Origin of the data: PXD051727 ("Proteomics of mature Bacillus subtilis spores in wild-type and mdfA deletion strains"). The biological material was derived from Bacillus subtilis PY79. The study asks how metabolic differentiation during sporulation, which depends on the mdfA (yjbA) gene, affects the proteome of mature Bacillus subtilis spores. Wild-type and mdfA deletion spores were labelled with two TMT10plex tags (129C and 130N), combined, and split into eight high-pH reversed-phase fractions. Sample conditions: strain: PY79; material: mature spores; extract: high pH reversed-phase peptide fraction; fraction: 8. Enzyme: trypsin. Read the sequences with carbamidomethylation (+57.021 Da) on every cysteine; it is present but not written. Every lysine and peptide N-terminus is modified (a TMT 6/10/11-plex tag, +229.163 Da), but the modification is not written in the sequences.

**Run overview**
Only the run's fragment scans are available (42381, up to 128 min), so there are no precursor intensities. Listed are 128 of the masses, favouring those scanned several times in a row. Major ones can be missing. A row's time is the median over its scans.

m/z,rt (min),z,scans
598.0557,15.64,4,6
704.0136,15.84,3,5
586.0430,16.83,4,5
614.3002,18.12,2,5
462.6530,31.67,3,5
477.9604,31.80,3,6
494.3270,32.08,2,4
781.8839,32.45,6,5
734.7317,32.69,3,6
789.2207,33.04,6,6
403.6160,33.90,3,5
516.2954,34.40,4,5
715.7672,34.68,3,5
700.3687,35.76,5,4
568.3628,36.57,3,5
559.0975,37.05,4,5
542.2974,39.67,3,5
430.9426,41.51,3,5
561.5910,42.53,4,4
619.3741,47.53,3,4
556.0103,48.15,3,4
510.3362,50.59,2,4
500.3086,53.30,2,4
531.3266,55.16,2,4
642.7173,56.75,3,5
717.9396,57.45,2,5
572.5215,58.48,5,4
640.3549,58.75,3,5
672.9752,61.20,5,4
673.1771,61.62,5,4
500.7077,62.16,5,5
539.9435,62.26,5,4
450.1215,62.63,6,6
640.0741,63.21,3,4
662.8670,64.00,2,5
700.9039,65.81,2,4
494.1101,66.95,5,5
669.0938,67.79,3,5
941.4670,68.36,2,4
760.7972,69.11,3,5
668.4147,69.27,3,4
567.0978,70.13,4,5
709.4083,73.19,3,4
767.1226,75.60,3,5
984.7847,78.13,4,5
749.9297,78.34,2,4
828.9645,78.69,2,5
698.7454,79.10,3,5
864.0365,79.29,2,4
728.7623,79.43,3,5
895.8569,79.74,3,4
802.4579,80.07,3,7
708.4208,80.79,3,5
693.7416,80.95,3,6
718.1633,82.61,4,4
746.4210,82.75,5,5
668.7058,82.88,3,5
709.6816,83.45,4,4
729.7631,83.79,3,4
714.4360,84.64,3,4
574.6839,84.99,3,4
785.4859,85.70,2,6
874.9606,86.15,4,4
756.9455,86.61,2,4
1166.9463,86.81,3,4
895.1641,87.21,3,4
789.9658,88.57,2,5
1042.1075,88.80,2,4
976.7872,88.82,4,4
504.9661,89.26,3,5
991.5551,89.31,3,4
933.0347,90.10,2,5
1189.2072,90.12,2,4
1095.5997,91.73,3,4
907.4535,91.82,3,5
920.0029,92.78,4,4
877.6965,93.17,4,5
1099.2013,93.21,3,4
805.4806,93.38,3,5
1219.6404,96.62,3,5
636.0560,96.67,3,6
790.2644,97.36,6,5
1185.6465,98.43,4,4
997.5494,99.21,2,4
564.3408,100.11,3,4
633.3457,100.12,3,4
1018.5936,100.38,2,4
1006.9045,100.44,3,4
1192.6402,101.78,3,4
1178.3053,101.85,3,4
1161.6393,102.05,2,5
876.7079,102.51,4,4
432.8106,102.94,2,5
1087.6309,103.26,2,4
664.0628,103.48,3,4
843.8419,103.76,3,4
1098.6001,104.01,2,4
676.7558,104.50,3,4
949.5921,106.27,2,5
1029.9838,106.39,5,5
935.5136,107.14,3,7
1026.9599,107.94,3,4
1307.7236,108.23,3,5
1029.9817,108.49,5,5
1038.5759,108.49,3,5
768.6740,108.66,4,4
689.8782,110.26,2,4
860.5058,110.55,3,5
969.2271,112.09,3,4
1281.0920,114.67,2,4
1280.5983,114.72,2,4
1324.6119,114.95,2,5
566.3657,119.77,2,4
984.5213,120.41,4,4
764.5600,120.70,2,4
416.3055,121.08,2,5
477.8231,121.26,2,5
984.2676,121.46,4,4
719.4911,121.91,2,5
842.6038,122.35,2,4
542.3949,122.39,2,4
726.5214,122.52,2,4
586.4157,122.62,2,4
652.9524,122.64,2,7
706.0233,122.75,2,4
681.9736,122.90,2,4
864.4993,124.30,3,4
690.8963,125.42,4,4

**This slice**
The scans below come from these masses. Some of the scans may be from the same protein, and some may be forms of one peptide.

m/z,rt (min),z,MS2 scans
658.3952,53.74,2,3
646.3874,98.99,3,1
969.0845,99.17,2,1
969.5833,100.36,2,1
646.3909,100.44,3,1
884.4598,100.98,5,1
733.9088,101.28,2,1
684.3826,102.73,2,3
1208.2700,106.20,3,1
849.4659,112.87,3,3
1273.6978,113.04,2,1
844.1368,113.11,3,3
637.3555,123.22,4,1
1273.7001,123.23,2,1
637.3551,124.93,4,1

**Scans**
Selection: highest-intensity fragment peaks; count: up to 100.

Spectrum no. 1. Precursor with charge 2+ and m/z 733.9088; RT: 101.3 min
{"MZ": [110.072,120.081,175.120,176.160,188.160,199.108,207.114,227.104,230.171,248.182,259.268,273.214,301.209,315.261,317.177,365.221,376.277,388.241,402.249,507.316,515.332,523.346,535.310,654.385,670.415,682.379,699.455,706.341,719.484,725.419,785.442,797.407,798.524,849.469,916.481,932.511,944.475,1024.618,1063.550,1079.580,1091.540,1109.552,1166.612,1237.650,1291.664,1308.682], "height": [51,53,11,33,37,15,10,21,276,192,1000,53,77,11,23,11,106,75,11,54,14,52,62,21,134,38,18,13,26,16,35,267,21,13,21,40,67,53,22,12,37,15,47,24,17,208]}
Possible peptides:
1. ASFFDFFK - 99%
Peaks accounted for:
120.081	imm. F
230.171	cleaved tag
273.214	a1
301.209	b1
376.277	y1
388.241	b2
507.316	a3
523.346	y2
535.310	b3
654.385	a4
670.415	y3
682.379	b4
785.442	y4
797.407	b5
916.481	a6
932.511	y5
944.475	b6
1063.550	a7
1079.580	y6
1091.540	b7
1166.612	y7

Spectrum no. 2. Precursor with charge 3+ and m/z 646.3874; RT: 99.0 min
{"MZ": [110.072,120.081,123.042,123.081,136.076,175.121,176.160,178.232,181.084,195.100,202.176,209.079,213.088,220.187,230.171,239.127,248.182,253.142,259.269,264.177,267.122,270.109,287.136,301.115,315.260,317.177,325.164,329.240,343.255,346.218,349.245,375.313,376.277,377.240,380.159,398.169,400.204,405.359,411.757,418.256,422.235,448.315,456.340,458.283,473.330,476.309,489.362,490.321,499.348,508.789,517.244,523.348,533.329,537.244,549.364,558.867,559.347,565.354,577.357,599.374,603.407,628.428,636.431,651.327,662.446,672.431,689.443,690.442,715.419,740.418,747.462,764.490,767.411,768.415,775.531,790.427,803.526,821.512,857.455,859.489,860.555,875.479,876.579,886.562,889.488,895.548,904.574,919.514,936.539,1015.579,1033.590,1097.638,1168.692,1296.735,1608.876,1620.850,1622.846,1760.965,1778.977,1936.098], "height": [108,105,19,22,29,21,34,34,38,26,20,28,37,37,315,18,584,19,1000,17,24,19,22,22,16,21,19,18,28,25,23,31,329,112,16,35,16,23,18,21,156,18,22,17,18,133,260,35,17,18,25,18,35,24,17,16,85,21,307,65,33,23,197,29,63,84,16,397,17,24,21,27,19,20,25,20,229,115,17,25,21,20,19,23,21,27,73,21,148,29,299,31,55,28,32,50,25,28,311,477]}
Possible peptides:
1. FVTLLTPDGQFLK - 99%
Peaks accounted for:
120.081	imm. F
230.171	cleaved tag
270.109	int PDG
301.115	int DGQ
349.245	a1
376.277	y1
377.240	b1
398.169	int PDGQ
448.315	a2
476.309	b2
489.362	y2
508.789	y7-NH3 2+
549.364	a3
559.347	b3-H2O
577.357	b3
636.431	y3
662.446	a4
672.431	b4-H2O
690.442	b4
747.462	y4-NH3
764.490	y4
775.531	a5
803.526	b5
821.512	y5
876.579	a6
886.562	b6-H2O
904.574	b6
919.514	y6-NH3
936.539	y6
1015.579	y7-H2O
1033.590	y7

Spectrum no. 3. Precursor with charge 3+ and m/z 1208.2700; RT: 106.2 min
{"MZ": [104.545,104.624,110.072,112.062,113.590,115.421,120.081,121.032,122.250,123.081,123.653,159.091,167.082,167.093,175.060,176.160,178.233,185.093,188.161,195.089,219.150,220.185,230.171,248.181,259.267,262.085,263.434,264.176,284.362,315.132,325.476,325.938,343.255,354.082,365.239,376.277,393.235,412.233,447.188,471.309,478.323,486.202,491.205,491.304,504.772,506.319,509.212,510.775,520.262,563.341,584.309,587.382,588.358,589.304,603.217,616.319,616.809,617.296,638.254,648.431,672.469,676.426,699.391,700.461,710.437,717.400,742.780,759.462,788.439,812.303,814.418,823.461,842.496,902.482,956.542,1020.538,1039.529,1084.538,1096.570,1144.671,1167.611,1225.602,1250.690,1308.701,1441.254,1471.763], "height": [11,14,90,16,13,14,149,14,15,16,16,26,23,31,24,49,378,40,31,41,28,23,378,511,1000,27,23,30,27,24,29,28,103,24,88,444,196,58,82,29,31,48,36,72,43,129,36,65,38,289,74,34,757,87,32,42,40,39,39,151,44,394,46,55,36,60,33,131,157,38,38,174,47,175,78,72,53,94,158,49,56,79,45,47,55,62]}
Possible peptides:
1. YIGIM(ox)MN(deam)FFGVPSFEGIFVEGHNAEPDK as its M+2 isotope - 50%
2. YIGIM(ox)MNFFGVPSFEGIFVEGHNAEPDK as its M+3 isotope - 40%
Either deamidation, or the instrument picked a heavier isotope.
Peaks accounted for (first sequence):
110.072	imm. H
120.081	imm. F
167.082	int PS-H2O
167.093	int GH-CO
185.093	int PS
195.089	int GH
230.171	cleaved tag
315.132	int NAE
365.239	a1
376.277	y1
393.235	b1
478.323	a2
491.304	y2
506.319	b2
563.341	b3
588.358	y3
648.431	a4
676.426	b4
699.391	y4-H2O
717.400	y4
759.462	b5-CH4SO
788.439	y5
823.461	b5
902.482	y6
1096.570	y8
1225.602	y9

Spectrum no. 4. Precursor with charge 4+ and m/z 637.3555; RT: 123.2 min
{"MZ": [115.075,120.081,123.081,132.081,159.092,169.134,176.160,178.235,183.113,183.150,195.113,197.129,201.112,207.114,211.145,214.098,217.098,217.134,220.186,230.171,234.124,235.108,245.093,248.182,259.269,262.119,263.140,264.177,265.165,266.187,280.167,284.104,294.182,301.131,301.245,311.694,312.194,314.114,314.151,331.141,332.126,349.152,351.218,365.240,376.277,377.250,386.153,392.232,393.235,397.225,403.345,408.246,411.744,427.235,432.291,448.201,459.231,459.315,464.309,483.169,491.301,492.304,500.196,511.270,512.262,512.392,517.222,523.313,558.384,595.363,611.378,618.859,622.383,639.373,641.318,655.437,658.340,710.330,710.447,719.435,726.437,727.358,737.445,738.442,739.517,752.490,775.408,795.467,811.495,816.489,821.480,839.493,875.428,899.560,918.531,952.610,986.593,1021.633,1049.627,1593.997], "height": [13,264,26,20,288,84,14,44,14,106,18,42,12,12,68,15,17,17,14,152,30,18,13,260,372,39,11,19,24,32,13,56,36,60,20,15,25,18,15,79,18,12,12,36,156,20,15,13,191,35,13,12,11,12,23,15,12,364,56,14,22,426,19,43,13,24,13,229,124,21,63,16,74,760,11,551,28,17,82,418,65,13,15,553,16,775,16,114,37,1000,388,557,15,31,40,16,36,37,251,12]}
Possible peptides:
1. YVFVTPLWNFSFPPVM(ox)K - 99%
Peaks accounted for:
120.081	imm. F
159.092	imm. W
169.134	int PV-CO
183.150	int PL-CO
195.113	int PP
197.129	int PV
207.114	int FS-CO
211.145	int PL
217.098	int FS-H2O
230.171	cleaved tag
234.124	int NF-CO
235.108	int FS
262.119	int NF
294.182	int PPV
301.131	int WN
311.694	y3 2+
312.194	int TPL
331.141	int NFS-H2O
349.152	int NFS
365.240	a1
376.277	y1
393.235	b1
397.225	int PLW
448.201	int WNF
459.315	y2-CH4SO
464.309	a2
492.304	b2
511.270	int PLWN
523.313	y2
558.384	y3-CH4SO
611.378	a3
622.383	y3
639.373	b3
655.437	y4-CH4SO
658.340	int PLWNF
710.447	a4
719.435	y4
738.442	b4
752.490	y5-CH4SO
811.495	a5
816.489	y5
821.480	b5-H2O
839.493	b5
899.560	y6-CH4SO
918.531	b6-H2O
986.593	y7-CH4SO
1021.633	a7
1049.627	b7

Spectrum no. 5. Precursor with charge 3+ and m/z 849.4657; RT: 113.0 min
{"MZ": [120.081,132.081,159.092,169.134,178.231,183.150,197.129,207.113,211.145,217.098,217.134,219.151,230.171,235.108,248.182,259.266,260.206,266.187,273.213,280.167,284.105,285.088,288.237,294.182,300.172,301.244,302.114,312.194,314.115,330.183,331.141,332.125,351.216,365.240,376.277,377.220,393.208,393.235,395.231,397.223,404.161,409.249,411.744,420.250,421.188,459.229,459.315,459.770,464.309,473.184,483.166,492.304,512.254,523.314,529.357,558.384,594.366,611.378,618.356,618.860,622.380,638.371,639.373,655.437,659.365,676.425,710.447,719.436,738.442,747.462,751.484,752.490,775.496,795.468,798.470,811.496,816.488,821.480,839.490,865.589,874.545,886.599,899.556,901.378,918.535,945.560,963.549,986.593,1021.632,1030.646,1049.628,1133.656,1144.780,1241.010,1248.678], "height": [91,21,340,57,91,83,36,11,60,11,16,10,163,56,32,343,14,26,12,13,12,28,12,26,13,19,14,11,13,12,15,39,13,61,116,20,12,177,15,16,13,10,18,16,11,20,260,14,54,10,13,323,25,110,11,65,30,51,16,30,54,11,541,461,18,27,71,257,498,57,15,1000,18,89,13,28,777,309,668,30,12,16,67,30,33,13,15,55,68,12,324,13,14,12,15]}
Same neutral mass as scan 4, at another charge, but 10 min earlier. The peaks in common include scan 4's b4, b5, b7, y1, y2, y3, y4 and y5.
Possible peptides:
1. YVFVTPLWNFSFPPVM(ox)K - 99%
Peaks accounted for:
120.081	imm. F
159.092	imm. W
169.134	int PV-CO
183.150	int PL-CO
197.129	int PV
207.113	int FS-CO
211.145	int PL
217.098	int FS-H2O
230.171	cleaved tag
235.108	int FS
294.182	int PPV
300.172	int LW
312.194	int TPL
365.240	a1
376.277	y1
393.235	b1
397.223	int PLW
459.315	y2-CH4SO
464.309	a2
492.304	b2
523.314	y2
558.384	y3-CH4SO
611.378	a3
622.380	y3
639.373	b3
655.437	y4-CH4SO
710.447	a4
719.436	y4
738.442	b4
752.490	y5-CH4SO
811.496	a5
816.488	y5
821.480	b5-H2O
839.490	b5
899.556	y6-CH4SO
918.535	b6-H2O
963.549	y6
986.593	y7-CH4SO
1021.632	a7
1049.628	b7
1133.656	y8-CH4SO

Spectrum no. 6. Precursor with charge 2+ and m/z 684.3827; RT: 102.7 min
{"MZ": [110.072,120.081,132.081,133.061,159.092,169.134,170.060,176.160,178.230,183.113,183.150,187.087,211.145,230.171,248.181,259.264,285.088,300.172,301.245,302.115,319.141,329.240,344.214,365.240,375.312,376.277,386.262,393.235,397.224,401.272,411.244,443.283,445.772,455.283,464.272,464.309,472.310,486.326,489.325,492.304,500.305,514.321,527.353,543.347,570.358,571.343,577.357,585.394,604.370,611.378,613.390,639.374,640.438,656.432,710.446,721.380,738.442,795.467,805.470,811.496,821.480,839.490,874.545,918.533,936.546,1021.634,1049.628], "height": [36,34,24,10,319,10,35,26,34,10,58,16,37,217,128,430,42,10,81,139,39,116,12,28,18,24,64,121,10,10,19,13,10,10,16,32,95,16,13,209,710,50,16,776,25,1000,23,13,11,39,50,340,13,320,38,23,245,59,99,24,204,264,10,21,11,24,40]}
Compared with scan 5, this peptide measures about 1178.62 Da lighter. Recurring here: scan 5's b1, b2, b3, b4, b5 and b7.
Possible peptides:
1. YVFVTPLWN - 99%
Peaks accounted for:
120.081	imm. F
133.061	y1
159.092	imm. W
230.171	cleaved tag
302.115	y2-NH3
319.141	y2
365.240	a1
393.235	b1
397.224	int PLW
464.309	a2
492.304	b2
611.378	a3
639.374	b3
710.446	a4
738.442	b4
811.496	a5
821.480	b5-H2O
839.490	b5
918.533	b6-H2O
936.546	b6
1021.634	a7
1049.628	b7

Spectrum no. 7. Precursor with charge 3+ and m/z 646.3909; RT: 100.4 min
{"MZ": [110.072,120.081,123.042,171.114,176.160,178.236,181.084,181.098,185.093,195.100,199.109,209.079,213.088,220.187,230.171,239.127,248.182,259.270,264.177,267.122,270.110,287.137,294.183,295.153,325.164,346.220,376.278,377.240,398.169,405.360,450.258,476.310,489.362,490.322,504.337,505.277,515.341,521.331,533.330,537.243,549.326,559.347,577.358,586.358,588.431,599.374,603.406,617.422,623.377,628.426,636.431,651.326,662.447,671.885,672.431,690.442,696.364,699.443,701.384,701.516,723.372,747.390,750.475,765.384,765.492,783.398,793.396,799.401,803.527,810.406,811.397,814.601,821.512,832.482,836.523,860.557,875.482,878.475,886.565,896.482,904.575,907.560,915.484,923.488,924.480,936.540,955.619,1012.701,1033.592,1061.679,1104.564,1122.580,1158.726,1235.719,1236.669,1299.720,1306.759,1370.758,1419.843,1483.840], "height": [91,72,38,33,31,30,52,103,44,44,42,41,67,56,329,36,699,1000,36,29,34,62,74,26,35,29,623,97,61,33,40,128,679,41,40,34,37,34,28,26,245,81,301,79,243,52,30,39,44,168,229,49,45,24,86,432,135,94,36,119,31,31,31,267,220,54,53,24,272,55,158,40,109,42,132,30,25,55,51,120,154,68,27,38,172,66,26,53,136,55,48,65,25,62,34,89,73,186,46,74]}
Same precursor as scan 2. Recurring here: scan 2's b5, b6, y1, y2, y3, y5, y6 and y7.
Possible peptides:
1. FVTLLTPDGQFLK - 99%
Peaks accounted for:
120.081	imm. F
230.171	cleaved tag
270.110	int PDG
376.278	y1
377.240	b1
398.169	int PDGQ
476.310	b2
489.362	y2
559.347	b3-H2O
577.358	b3
636.431	y3
662.447	a4
672.431	b4-H2O
690.442	b4
803.527	b5
821.512	y5
886.565	b6-H2O
904.575	b6
936.540	y6
1033.592	y7

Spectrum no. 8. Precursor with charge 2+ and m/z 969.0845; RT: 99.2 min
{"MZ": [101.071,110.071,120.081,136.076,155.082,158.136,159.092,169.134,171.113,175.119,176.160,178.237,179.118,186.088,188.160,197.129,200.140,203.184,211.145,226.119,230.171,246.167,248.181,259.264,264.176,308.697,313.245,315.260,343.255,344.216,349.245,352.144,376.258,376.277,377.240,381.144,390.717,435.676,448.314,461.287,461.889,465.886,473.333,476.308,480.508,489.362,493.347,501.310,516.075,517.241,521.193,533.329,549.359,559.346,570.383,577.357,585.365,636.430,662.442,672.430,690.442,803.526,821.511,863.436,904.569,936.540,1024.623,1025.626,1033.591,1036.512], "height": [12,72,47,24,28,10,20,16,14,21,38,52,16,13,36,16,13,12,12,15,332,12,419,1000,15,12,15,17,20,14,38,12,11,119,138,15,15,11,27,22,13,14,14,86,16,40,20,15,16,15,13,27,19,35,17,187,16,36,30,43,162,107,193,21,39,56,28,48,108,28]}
Same neutral mass as scan 7, at another charge. The peaks in common include that scan's b5, b6, y1, y2, y3, y5, y6 and y7.
Possible peptides:
1. FVTLLTPDGQFLK - 90%
Peaks accounted for:
101.071	imm. Q
120.081	imm. F
230.171	cleaved tag
349.245	a1
376.277	y1
377.240	b1
448.314	a2
476.308	b2
489.362	y2
549.359	a3
559.346	b3-H2O
577.357	b3
636.430	y3
662.442	a4
672.430	b4-H2O
690.442	b4
803.526	b5
821.511	y5
904.569	b6
936.540	y6
1033.591	y7

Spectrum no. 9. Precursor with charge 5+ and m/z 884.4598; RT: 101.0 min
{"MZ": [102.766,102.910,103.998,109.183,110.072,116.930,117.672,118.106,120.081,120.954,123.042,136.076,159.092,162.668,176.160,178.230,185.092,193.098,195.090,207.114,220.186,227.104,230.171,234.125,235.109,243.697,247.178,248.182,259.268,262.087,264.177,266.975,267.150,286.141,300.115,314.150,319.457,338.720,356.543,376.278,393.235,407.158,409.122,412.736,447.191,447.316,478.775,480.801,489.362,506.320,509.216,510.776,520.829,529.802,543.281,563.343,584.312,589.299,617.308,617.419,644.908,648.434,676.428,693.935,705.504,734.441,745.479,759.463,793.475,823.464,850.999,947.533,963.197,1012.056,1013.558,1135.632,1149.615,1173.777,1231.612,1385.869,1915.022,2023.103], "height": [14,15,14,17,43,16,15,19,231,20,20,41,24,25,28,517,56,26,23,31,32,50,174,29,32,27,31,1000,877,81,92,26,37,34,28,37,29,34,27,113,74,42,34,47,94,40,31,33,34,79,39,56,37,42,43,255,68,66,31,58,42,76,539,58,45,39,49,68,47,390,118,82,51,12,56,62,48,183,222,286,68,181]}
Possible peptides:
1. YIGIM(ox)MN(deam)FFGVPSFEGIFVEGHNAEPDKAQQIK - 65%
2. YIGIM(ox)MNFFGVPSFEGIFVEGHNAEPDKAQQIK as its M+1 isotope - 20%
Either deamidation, or the instrument picked a heavier isotope.
Peaks accounted for (first sequence):
110.072	imm. H
120.081	imm. F
136.076	imm. Y
230.171	cleaved tag
286.141	int VEG
376.278	y1
393.235	b1
489.362	y2
506.320	b2
563.343	b3
617.419	y3
644.908	y7 2+
648.434	a4
676.428	b4
745.479	y4
759.463	b5-CH4SO
793.475	y10 2+
823.464	b5
947.533	y13 2+
1012.056	y14 2+
1173.777	y6
1385.869	y8
2023.103	y14

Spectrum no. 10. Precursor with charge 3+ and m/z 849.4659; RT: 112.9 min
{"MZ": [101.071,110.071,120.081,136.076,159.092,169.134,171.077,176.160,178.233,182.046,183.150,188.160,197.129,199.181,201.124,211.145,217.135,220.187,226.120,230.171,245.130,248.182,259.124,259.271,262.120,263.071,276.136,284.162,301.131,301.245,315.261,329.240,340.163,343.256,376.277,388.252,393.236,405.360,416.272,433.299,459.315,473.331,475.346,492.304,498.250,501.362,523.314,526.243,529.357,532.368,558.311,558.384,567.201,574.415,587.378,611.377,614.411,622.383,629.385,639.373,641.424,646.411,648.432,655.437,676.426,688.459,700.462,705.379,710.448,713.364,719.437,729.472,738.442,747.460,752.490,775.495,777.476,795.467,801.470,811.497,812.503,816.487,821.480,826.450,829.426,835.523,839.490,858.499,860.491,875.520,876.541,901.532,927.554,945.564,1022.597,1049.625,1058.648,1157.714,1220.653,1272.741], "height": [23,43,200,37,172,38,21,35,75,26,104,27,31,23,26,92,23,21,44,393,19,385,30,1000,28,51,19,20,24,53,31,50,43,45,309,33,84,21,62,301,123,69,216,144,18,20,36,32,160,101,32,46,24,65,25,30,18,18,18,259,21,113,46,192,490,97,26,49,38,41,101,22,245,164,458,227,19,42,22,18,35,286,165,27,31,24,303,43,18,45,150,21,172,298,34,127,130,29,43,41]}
The same precursor as scan 5 and at about the same time. Recurring here: that scan's b4, b5, b7, y1, y2, y3, y4 and y5.
Possible peptides:
1. YVFVTPLWNFSFPPVM(ox)K - 99%
Peaks accounted for:
120.081	imm. F
136.076	imm. Y
159.092	imm. W
230.171	cleaved tag
376.277	y1
393.236	b1
459.315	y2-CH4SO
492.304	b2
523.314	y2
558.384	y3-CH4SO
611.377	a3
622.383	y3
639.373	b3
655.437	y4-CH4SO
710.448	a4
719.437	y4
738.442	b4
752.490	y5-CH4SO
811.497	a5
816.487	y5
821.480	b5-H2O
839.490	b5
1049.625	b7

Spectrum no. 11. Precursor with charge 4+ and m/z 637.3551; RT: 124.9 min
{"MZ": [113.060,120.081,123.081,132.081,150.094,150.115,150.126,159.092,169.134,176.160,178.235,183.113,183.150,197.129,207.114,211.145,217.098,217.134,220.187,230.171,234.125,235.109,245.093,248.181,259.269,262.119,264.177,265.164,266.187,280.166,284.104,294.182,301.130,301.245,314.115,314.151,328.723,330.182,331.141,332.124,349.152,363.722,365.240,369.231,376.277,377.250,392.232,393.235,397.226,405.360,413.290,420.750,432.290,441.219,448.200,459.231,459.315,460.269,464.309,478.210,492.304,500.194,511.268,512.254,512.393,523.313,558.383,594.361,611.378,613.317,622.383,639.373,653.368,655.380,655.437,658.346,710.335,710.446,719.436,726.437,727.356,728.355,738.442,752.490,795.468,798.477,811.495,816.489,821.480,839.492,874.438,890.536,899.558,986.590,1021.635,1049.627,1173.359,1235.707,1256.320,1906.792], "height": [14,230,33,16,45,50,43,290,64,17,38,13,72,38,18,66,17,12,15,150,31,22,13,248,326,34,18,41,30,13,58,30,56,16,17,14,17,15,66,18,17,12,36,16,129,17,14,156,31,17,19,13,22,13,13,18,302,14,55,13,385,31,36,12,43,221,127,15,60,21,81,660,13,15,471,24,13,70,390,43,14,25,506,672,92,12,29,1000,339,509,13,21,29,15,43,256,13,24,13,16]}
The same precursor as scan 4, but 2 min later. Recurring here: that scan's b4, b5, b7, y1, y2, y3, y4 and y5.
Possible peptides:
1. YVFVTPLWNFSFPPVM(ox)K - 99%
Peaks accounted for:
120.081	imm. F
159.092	imm. W
169.134	int PV-CO
183.150	int PL-CO
197.129	int PV
207.114	int FS-CO
211.145	int PL
217.098	int FS-H2O
230.171	cleaved tag
234.125	int NF-CO
235.109	int FS
262.119	int NF
294.182	int PPV
301.130	int WN
331.141	int NFS-H2O
349.152	int NFS
365.240	a1
376.277	y1
393.235	b1
397.226	int PLW
441.219	int PPVM(ox)
448.200	int WNF
459.315	y2-CH4SO
464.309	a2
492.304	b2
511.268	int PLWN
523.313	y2
558.383	y3-CH4SO
611.378	a3
622.383	y3
639.373	b3
655.437	y4-CH4SO
710.446	a4
719.436	y4
738.442	b4
752.490	y5-CH4SO
811.495	a5
816.489	y5
821.480	b5-H2O
839.492	b5
899.558	y6-CH4SO
986.590	y7-CH4SO
1021.635	a7
1049.627	b7
1235.707	b8

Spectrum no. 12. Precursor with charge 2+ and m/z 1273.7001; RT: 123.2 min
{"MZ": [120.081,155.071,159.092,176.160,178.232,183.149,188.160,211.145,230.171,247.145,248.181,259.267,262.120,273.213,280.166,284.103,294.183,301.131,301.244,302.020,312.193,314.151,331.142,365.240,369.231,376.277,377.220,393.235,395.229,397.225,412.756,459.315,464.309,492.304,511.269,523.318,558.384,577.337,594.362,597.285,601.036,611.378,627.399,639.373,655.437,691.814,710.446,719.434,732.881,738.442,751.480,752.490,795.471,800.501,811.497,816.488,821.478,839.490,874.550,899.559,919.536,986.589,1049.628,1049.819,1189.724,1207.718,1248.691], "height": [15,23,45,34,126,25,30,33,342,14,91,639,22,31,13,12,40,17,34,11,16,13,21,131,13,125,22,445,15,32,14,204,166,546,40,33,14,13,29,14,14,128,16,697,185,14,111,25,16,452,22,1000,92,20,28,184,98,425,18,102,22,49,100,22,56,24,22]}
The same neutral mass as scan 11, in a different charge state, but 2 min earlier. Shared peaks include that scan's b3, b4, b5, b7, y1, y2, y4 and y5.
Possible peptides:
1. YVFVTPLWNFSFPPVM(ox)K - 99%
Peaks accounted for:
120.081	imm. F
159.092	imm. W
183.149	int PL-CO
211.145	int PL
230.171	cleaved tag
247.145	int VF
262.120	int NF
294.183	int PPV
301.131	int WN
312.193	int TPL
365.240	a1
376.277	y1
393.235	b1
397.225	int PLW
459.315	y2-CH4SO
464.309	a2
492.304	b2
511.269	int PLWN
523.318	y2
558.384	y3-CH4SO
611.378	a3
639.373	b3
655.437	y4-CH4SO
710.446	a4
719.434	y4
738.442	b4
752.490	y5-CH4SO
811.497	a5
816.488	y5
821.478	b5-H2O
839.490	b5
899.559	y6-CH4SO
986.589	y7-CH4SO
1049.628	b7

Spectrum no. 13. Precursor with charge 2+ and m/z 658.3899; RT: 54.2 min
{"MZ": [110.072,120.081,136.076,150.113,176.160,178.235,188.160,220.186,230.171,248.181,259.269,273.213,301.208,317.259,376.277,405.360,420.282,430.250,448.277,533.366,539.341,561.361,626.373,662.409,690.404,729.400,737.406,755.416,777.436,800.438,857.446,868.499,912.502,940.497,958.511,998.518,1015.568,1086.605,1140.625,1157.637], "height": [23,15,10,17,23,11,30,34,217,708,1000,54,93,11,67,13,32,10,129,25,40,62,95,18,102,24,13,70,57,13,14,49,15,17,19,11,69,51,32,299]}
Possible peptides:
1. AFIESYK - 90%
Peaks accounted for:
120.081	imm. F
136.076	imm. Y
230.171	cleaved tag
273.213	a1
301.208	b1
376.277	y1
420.282	a2
448.277	b2
533.366	a3
539.341	y2
561.361	b3
626.373	y3
662.409	a4
690.404	b4
737.406	y4-H2O
755.416	y4
777.436	b5
868.499	y5
912.502	a6
940.497	b6
1015.568	y6

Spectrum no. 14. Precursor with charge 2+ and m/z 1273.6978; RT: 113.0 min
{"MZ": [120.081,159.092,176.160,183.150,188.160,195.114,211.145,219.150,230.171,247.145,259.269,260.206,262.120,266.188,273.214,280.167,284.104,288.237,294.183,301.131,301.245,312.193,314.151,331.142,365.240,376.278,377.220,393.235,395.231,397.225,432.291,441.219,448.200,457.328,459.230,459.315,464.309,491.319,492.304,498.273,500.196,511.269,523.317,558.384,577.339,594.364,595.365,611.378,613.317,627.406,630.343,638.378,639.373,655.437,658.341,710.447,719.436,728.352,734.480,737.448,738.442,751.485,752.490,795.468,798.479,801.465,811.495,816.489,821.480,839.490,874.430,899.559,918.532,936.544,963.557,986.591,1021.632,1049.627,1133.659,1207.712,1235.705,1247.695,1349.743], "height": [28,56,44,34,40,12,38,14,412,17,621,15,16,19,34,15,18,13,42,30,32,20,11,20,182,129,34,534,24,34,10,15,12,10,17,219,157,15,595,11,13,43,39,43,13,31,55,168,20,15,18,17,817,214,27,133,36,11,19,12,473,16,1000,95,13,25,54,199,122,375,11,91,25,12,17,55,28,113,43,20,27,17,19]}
Same precursor as scan 12, but 10 min earlier. The peaks in common include that scan's b3, b4, b5, b7, y1, y2, y4 and y5.
Possible peptides:
1. YVFVTPLWNFSFPPVM(ox)K - 99%
Peaks accounted for:
120.081	imm. F
159.092	imm. W
183.150	int PL-CO
195.114	int PP
211.145	int PL
219.150	int VF-CO
230.171	cleaved tag
247.145	int VF
262.120	int NF
294.183	int PPV
301.131	int WN
312.193	int TPL
365.240	a1
376.278	y1
393.235	b1
397.225	int PLW
441.219	int PPVM(ox)
448.200	int WNF
459.315	y2-CH4SO
464.309	a2
492.304	b2
498.273	int TPLW
511.269	int PLWN
523.317	y2
558.384	y3-CH4SO
611.378	a3
639.373	b3
655.437	y4-CH4SO
658.341	int PLWNF
710.447	a4
719.436	y4
738.442	b4
752.490	y5-CH4SO
811.495	a5
816.489	y5
821.480	b5-H2O
839.490	b5
899.559	y6-CH4SO
918.532	b6-H2O
936.544	b6
963.557	y6
986.591	y7-CH4SO
1021.632	a7
1049.627	b7
1133.659	y8-CH4SO
1207.712	a8
1235.705	b8
1349.743	b9

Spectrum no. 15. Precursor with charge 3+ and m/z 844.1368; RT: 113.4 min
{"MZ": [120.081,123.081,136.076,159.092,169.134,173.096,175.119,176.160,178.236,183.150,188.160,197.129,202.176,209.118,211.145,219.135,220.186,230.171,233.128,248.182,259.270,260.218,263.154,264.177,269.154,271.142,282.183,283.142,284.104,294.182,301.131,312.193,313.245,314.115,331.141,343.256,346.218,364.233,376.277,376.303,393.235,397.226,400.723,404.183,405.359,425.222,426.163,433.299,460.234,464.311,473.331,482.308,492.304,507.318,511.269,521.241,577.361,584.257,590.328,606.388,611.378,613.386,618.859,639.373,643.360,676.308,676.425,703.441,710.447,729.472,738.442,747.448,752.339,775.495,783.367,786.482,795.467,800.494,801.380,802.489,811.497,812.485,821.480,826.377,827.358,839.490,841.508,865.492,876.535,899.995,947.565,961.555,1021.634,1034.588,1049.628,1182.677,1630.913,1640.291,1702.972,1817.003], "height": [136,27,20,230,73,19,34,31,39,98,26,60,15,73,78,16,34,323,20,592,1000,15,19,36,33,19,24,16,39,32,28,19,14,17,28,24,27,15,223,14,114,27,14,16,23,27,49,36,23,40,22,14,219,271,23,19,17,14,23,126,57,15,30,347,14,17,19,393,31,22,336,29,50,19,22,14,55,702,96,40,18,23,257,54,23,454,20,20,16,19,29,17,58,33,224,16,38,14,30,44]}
Compared with scan 5, this peptide measures about 15.99 Da lighter. Shared peaks include that scan's b1, b2, b3, b4, b5, b7 and y1. Moved by the same mass: scan 5's y2 to 507.318, y3 to 606.388, y4 to 703.441, y5 to 800.494, y6 to 947.565.
Possible peptides:
1. YVFVTPLWNFSFPPVMK - 99%
Peaks accounted for:
120.081	imm. F
136.076	imm. Y
159.092	imm. W
169.134	int PV-CO
183.150	int PL-CO
197.129	int PV
211.145	int PL
230.171	cleaved tag
294.182	int PPV
301.131	int WN
312.193	int TPL
376.277	y1
393.235	b1
397.226	int PLW
425.222	int PPVM
464.311	a2
492.304	b2
507.318	y2
511.269	int PLWN
606.388	y3
611.378	a3
639.373	b3
703.441	y4
710.447	a4
738.442	b4
800.494	y5
811.497	a5
821.480	b5-H2O
839.490	b5
947.565	y6
1021.634	a7
1034.588	y7
1049.628	b7

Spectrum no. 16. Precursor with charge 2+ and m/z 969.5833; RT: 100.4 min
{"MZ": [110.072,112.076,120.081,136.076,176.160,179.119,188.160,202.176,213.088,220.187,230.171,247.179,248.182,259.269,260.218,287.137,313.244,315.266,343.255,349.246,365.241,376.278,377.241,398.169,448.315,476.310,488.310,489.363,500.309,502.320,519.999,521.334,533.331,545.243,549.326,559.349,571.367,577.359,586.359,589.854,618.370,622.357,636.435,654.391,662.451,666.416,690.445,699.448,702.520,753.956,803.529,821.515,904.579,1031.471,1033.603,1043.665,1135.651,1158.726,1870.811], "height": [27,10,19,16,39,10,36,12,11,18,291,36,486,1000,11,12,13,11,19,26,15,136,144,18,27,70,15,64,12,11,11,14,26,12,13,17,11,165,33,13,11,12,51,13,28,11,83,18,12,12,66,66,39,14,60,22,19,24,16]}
Possible peptides:
1. FVTLLTPDGQFLK as its M+1 isotope - 99%
Peaks accounted for:
120.081	imm. F
230.171	cleaved tag
349.246	a1
376.278	y1
377.241	b1
398.169	int PDGQ
448.315	a2
476.310	b2
489.363	y2
545.243	int PDGQF
559.349	b3-H2O
577.359	b3
636.435	y3
662.451	a4
690.445	b4
803.529	b5
821.515	y5
904.579	b6
1033.603	y7

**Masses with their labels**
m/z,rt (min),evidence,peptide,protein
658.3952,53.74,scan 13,AFIESYK,azoR2
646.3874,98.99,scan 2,FVTLLTPDGQFLK,rsgI
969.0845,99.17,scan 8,FVTLLTPDGQFLK,rsgI
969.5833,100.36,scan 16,FVTLLTPDGQFLK as its M+1 isotope,rsgI
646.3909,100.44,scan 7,FVTLLTPDGQFLK,rsgI
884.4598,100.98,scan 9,YIGIM(ox)MN(deam)FFGVPSFEGIFVEGHNAEPDKAQQIK (uncertain),a variant or close relative of azoR2
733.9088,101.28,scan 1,ASFFDFFK,rsgI
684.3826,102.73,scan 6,YVFVTPLWN,azoR2
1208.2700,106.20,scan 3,YIGIM(ox)MN(deam)FFGVPSFEGIFVEGHNAEPDK as its M+2 isotope (uncertain),a variant or close relative of azoR2
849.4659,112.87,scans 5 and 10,YVFVTPLWNFSFPPVM(ox)K,azoR2
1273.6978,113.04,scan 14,YVFVTPLWNFSFPPVM(ox)K,azoR2
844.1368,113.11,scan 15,YVFVTPLWNFSFPPVMK,azoR2
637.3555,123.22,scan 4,YVFVTPLWNFSFPPVM(ox)K,azoR2
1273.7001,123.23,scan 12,YVFVTPLWNFSFPPVM(ox)K,azoR2
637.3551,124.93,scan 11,YVFVTPLWNFSFPPVM(ox)K,azoR2

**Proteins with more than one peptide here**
- Scans 1, 2, 7, 8 and 16: 2 peptides of Anti-sigma-I factor RsgI (rsgI, O31655). These scans cover residues 13-25 and 51-58 of its 381 residues.
- Scans 3, 4, 5, 6, 9, 10, 11, 12, 13, 14 and 15: 5 peptides of FMN-dependent NADH:quinone oxidoreductase 2 (azoR2, O32224) or of its close relatives.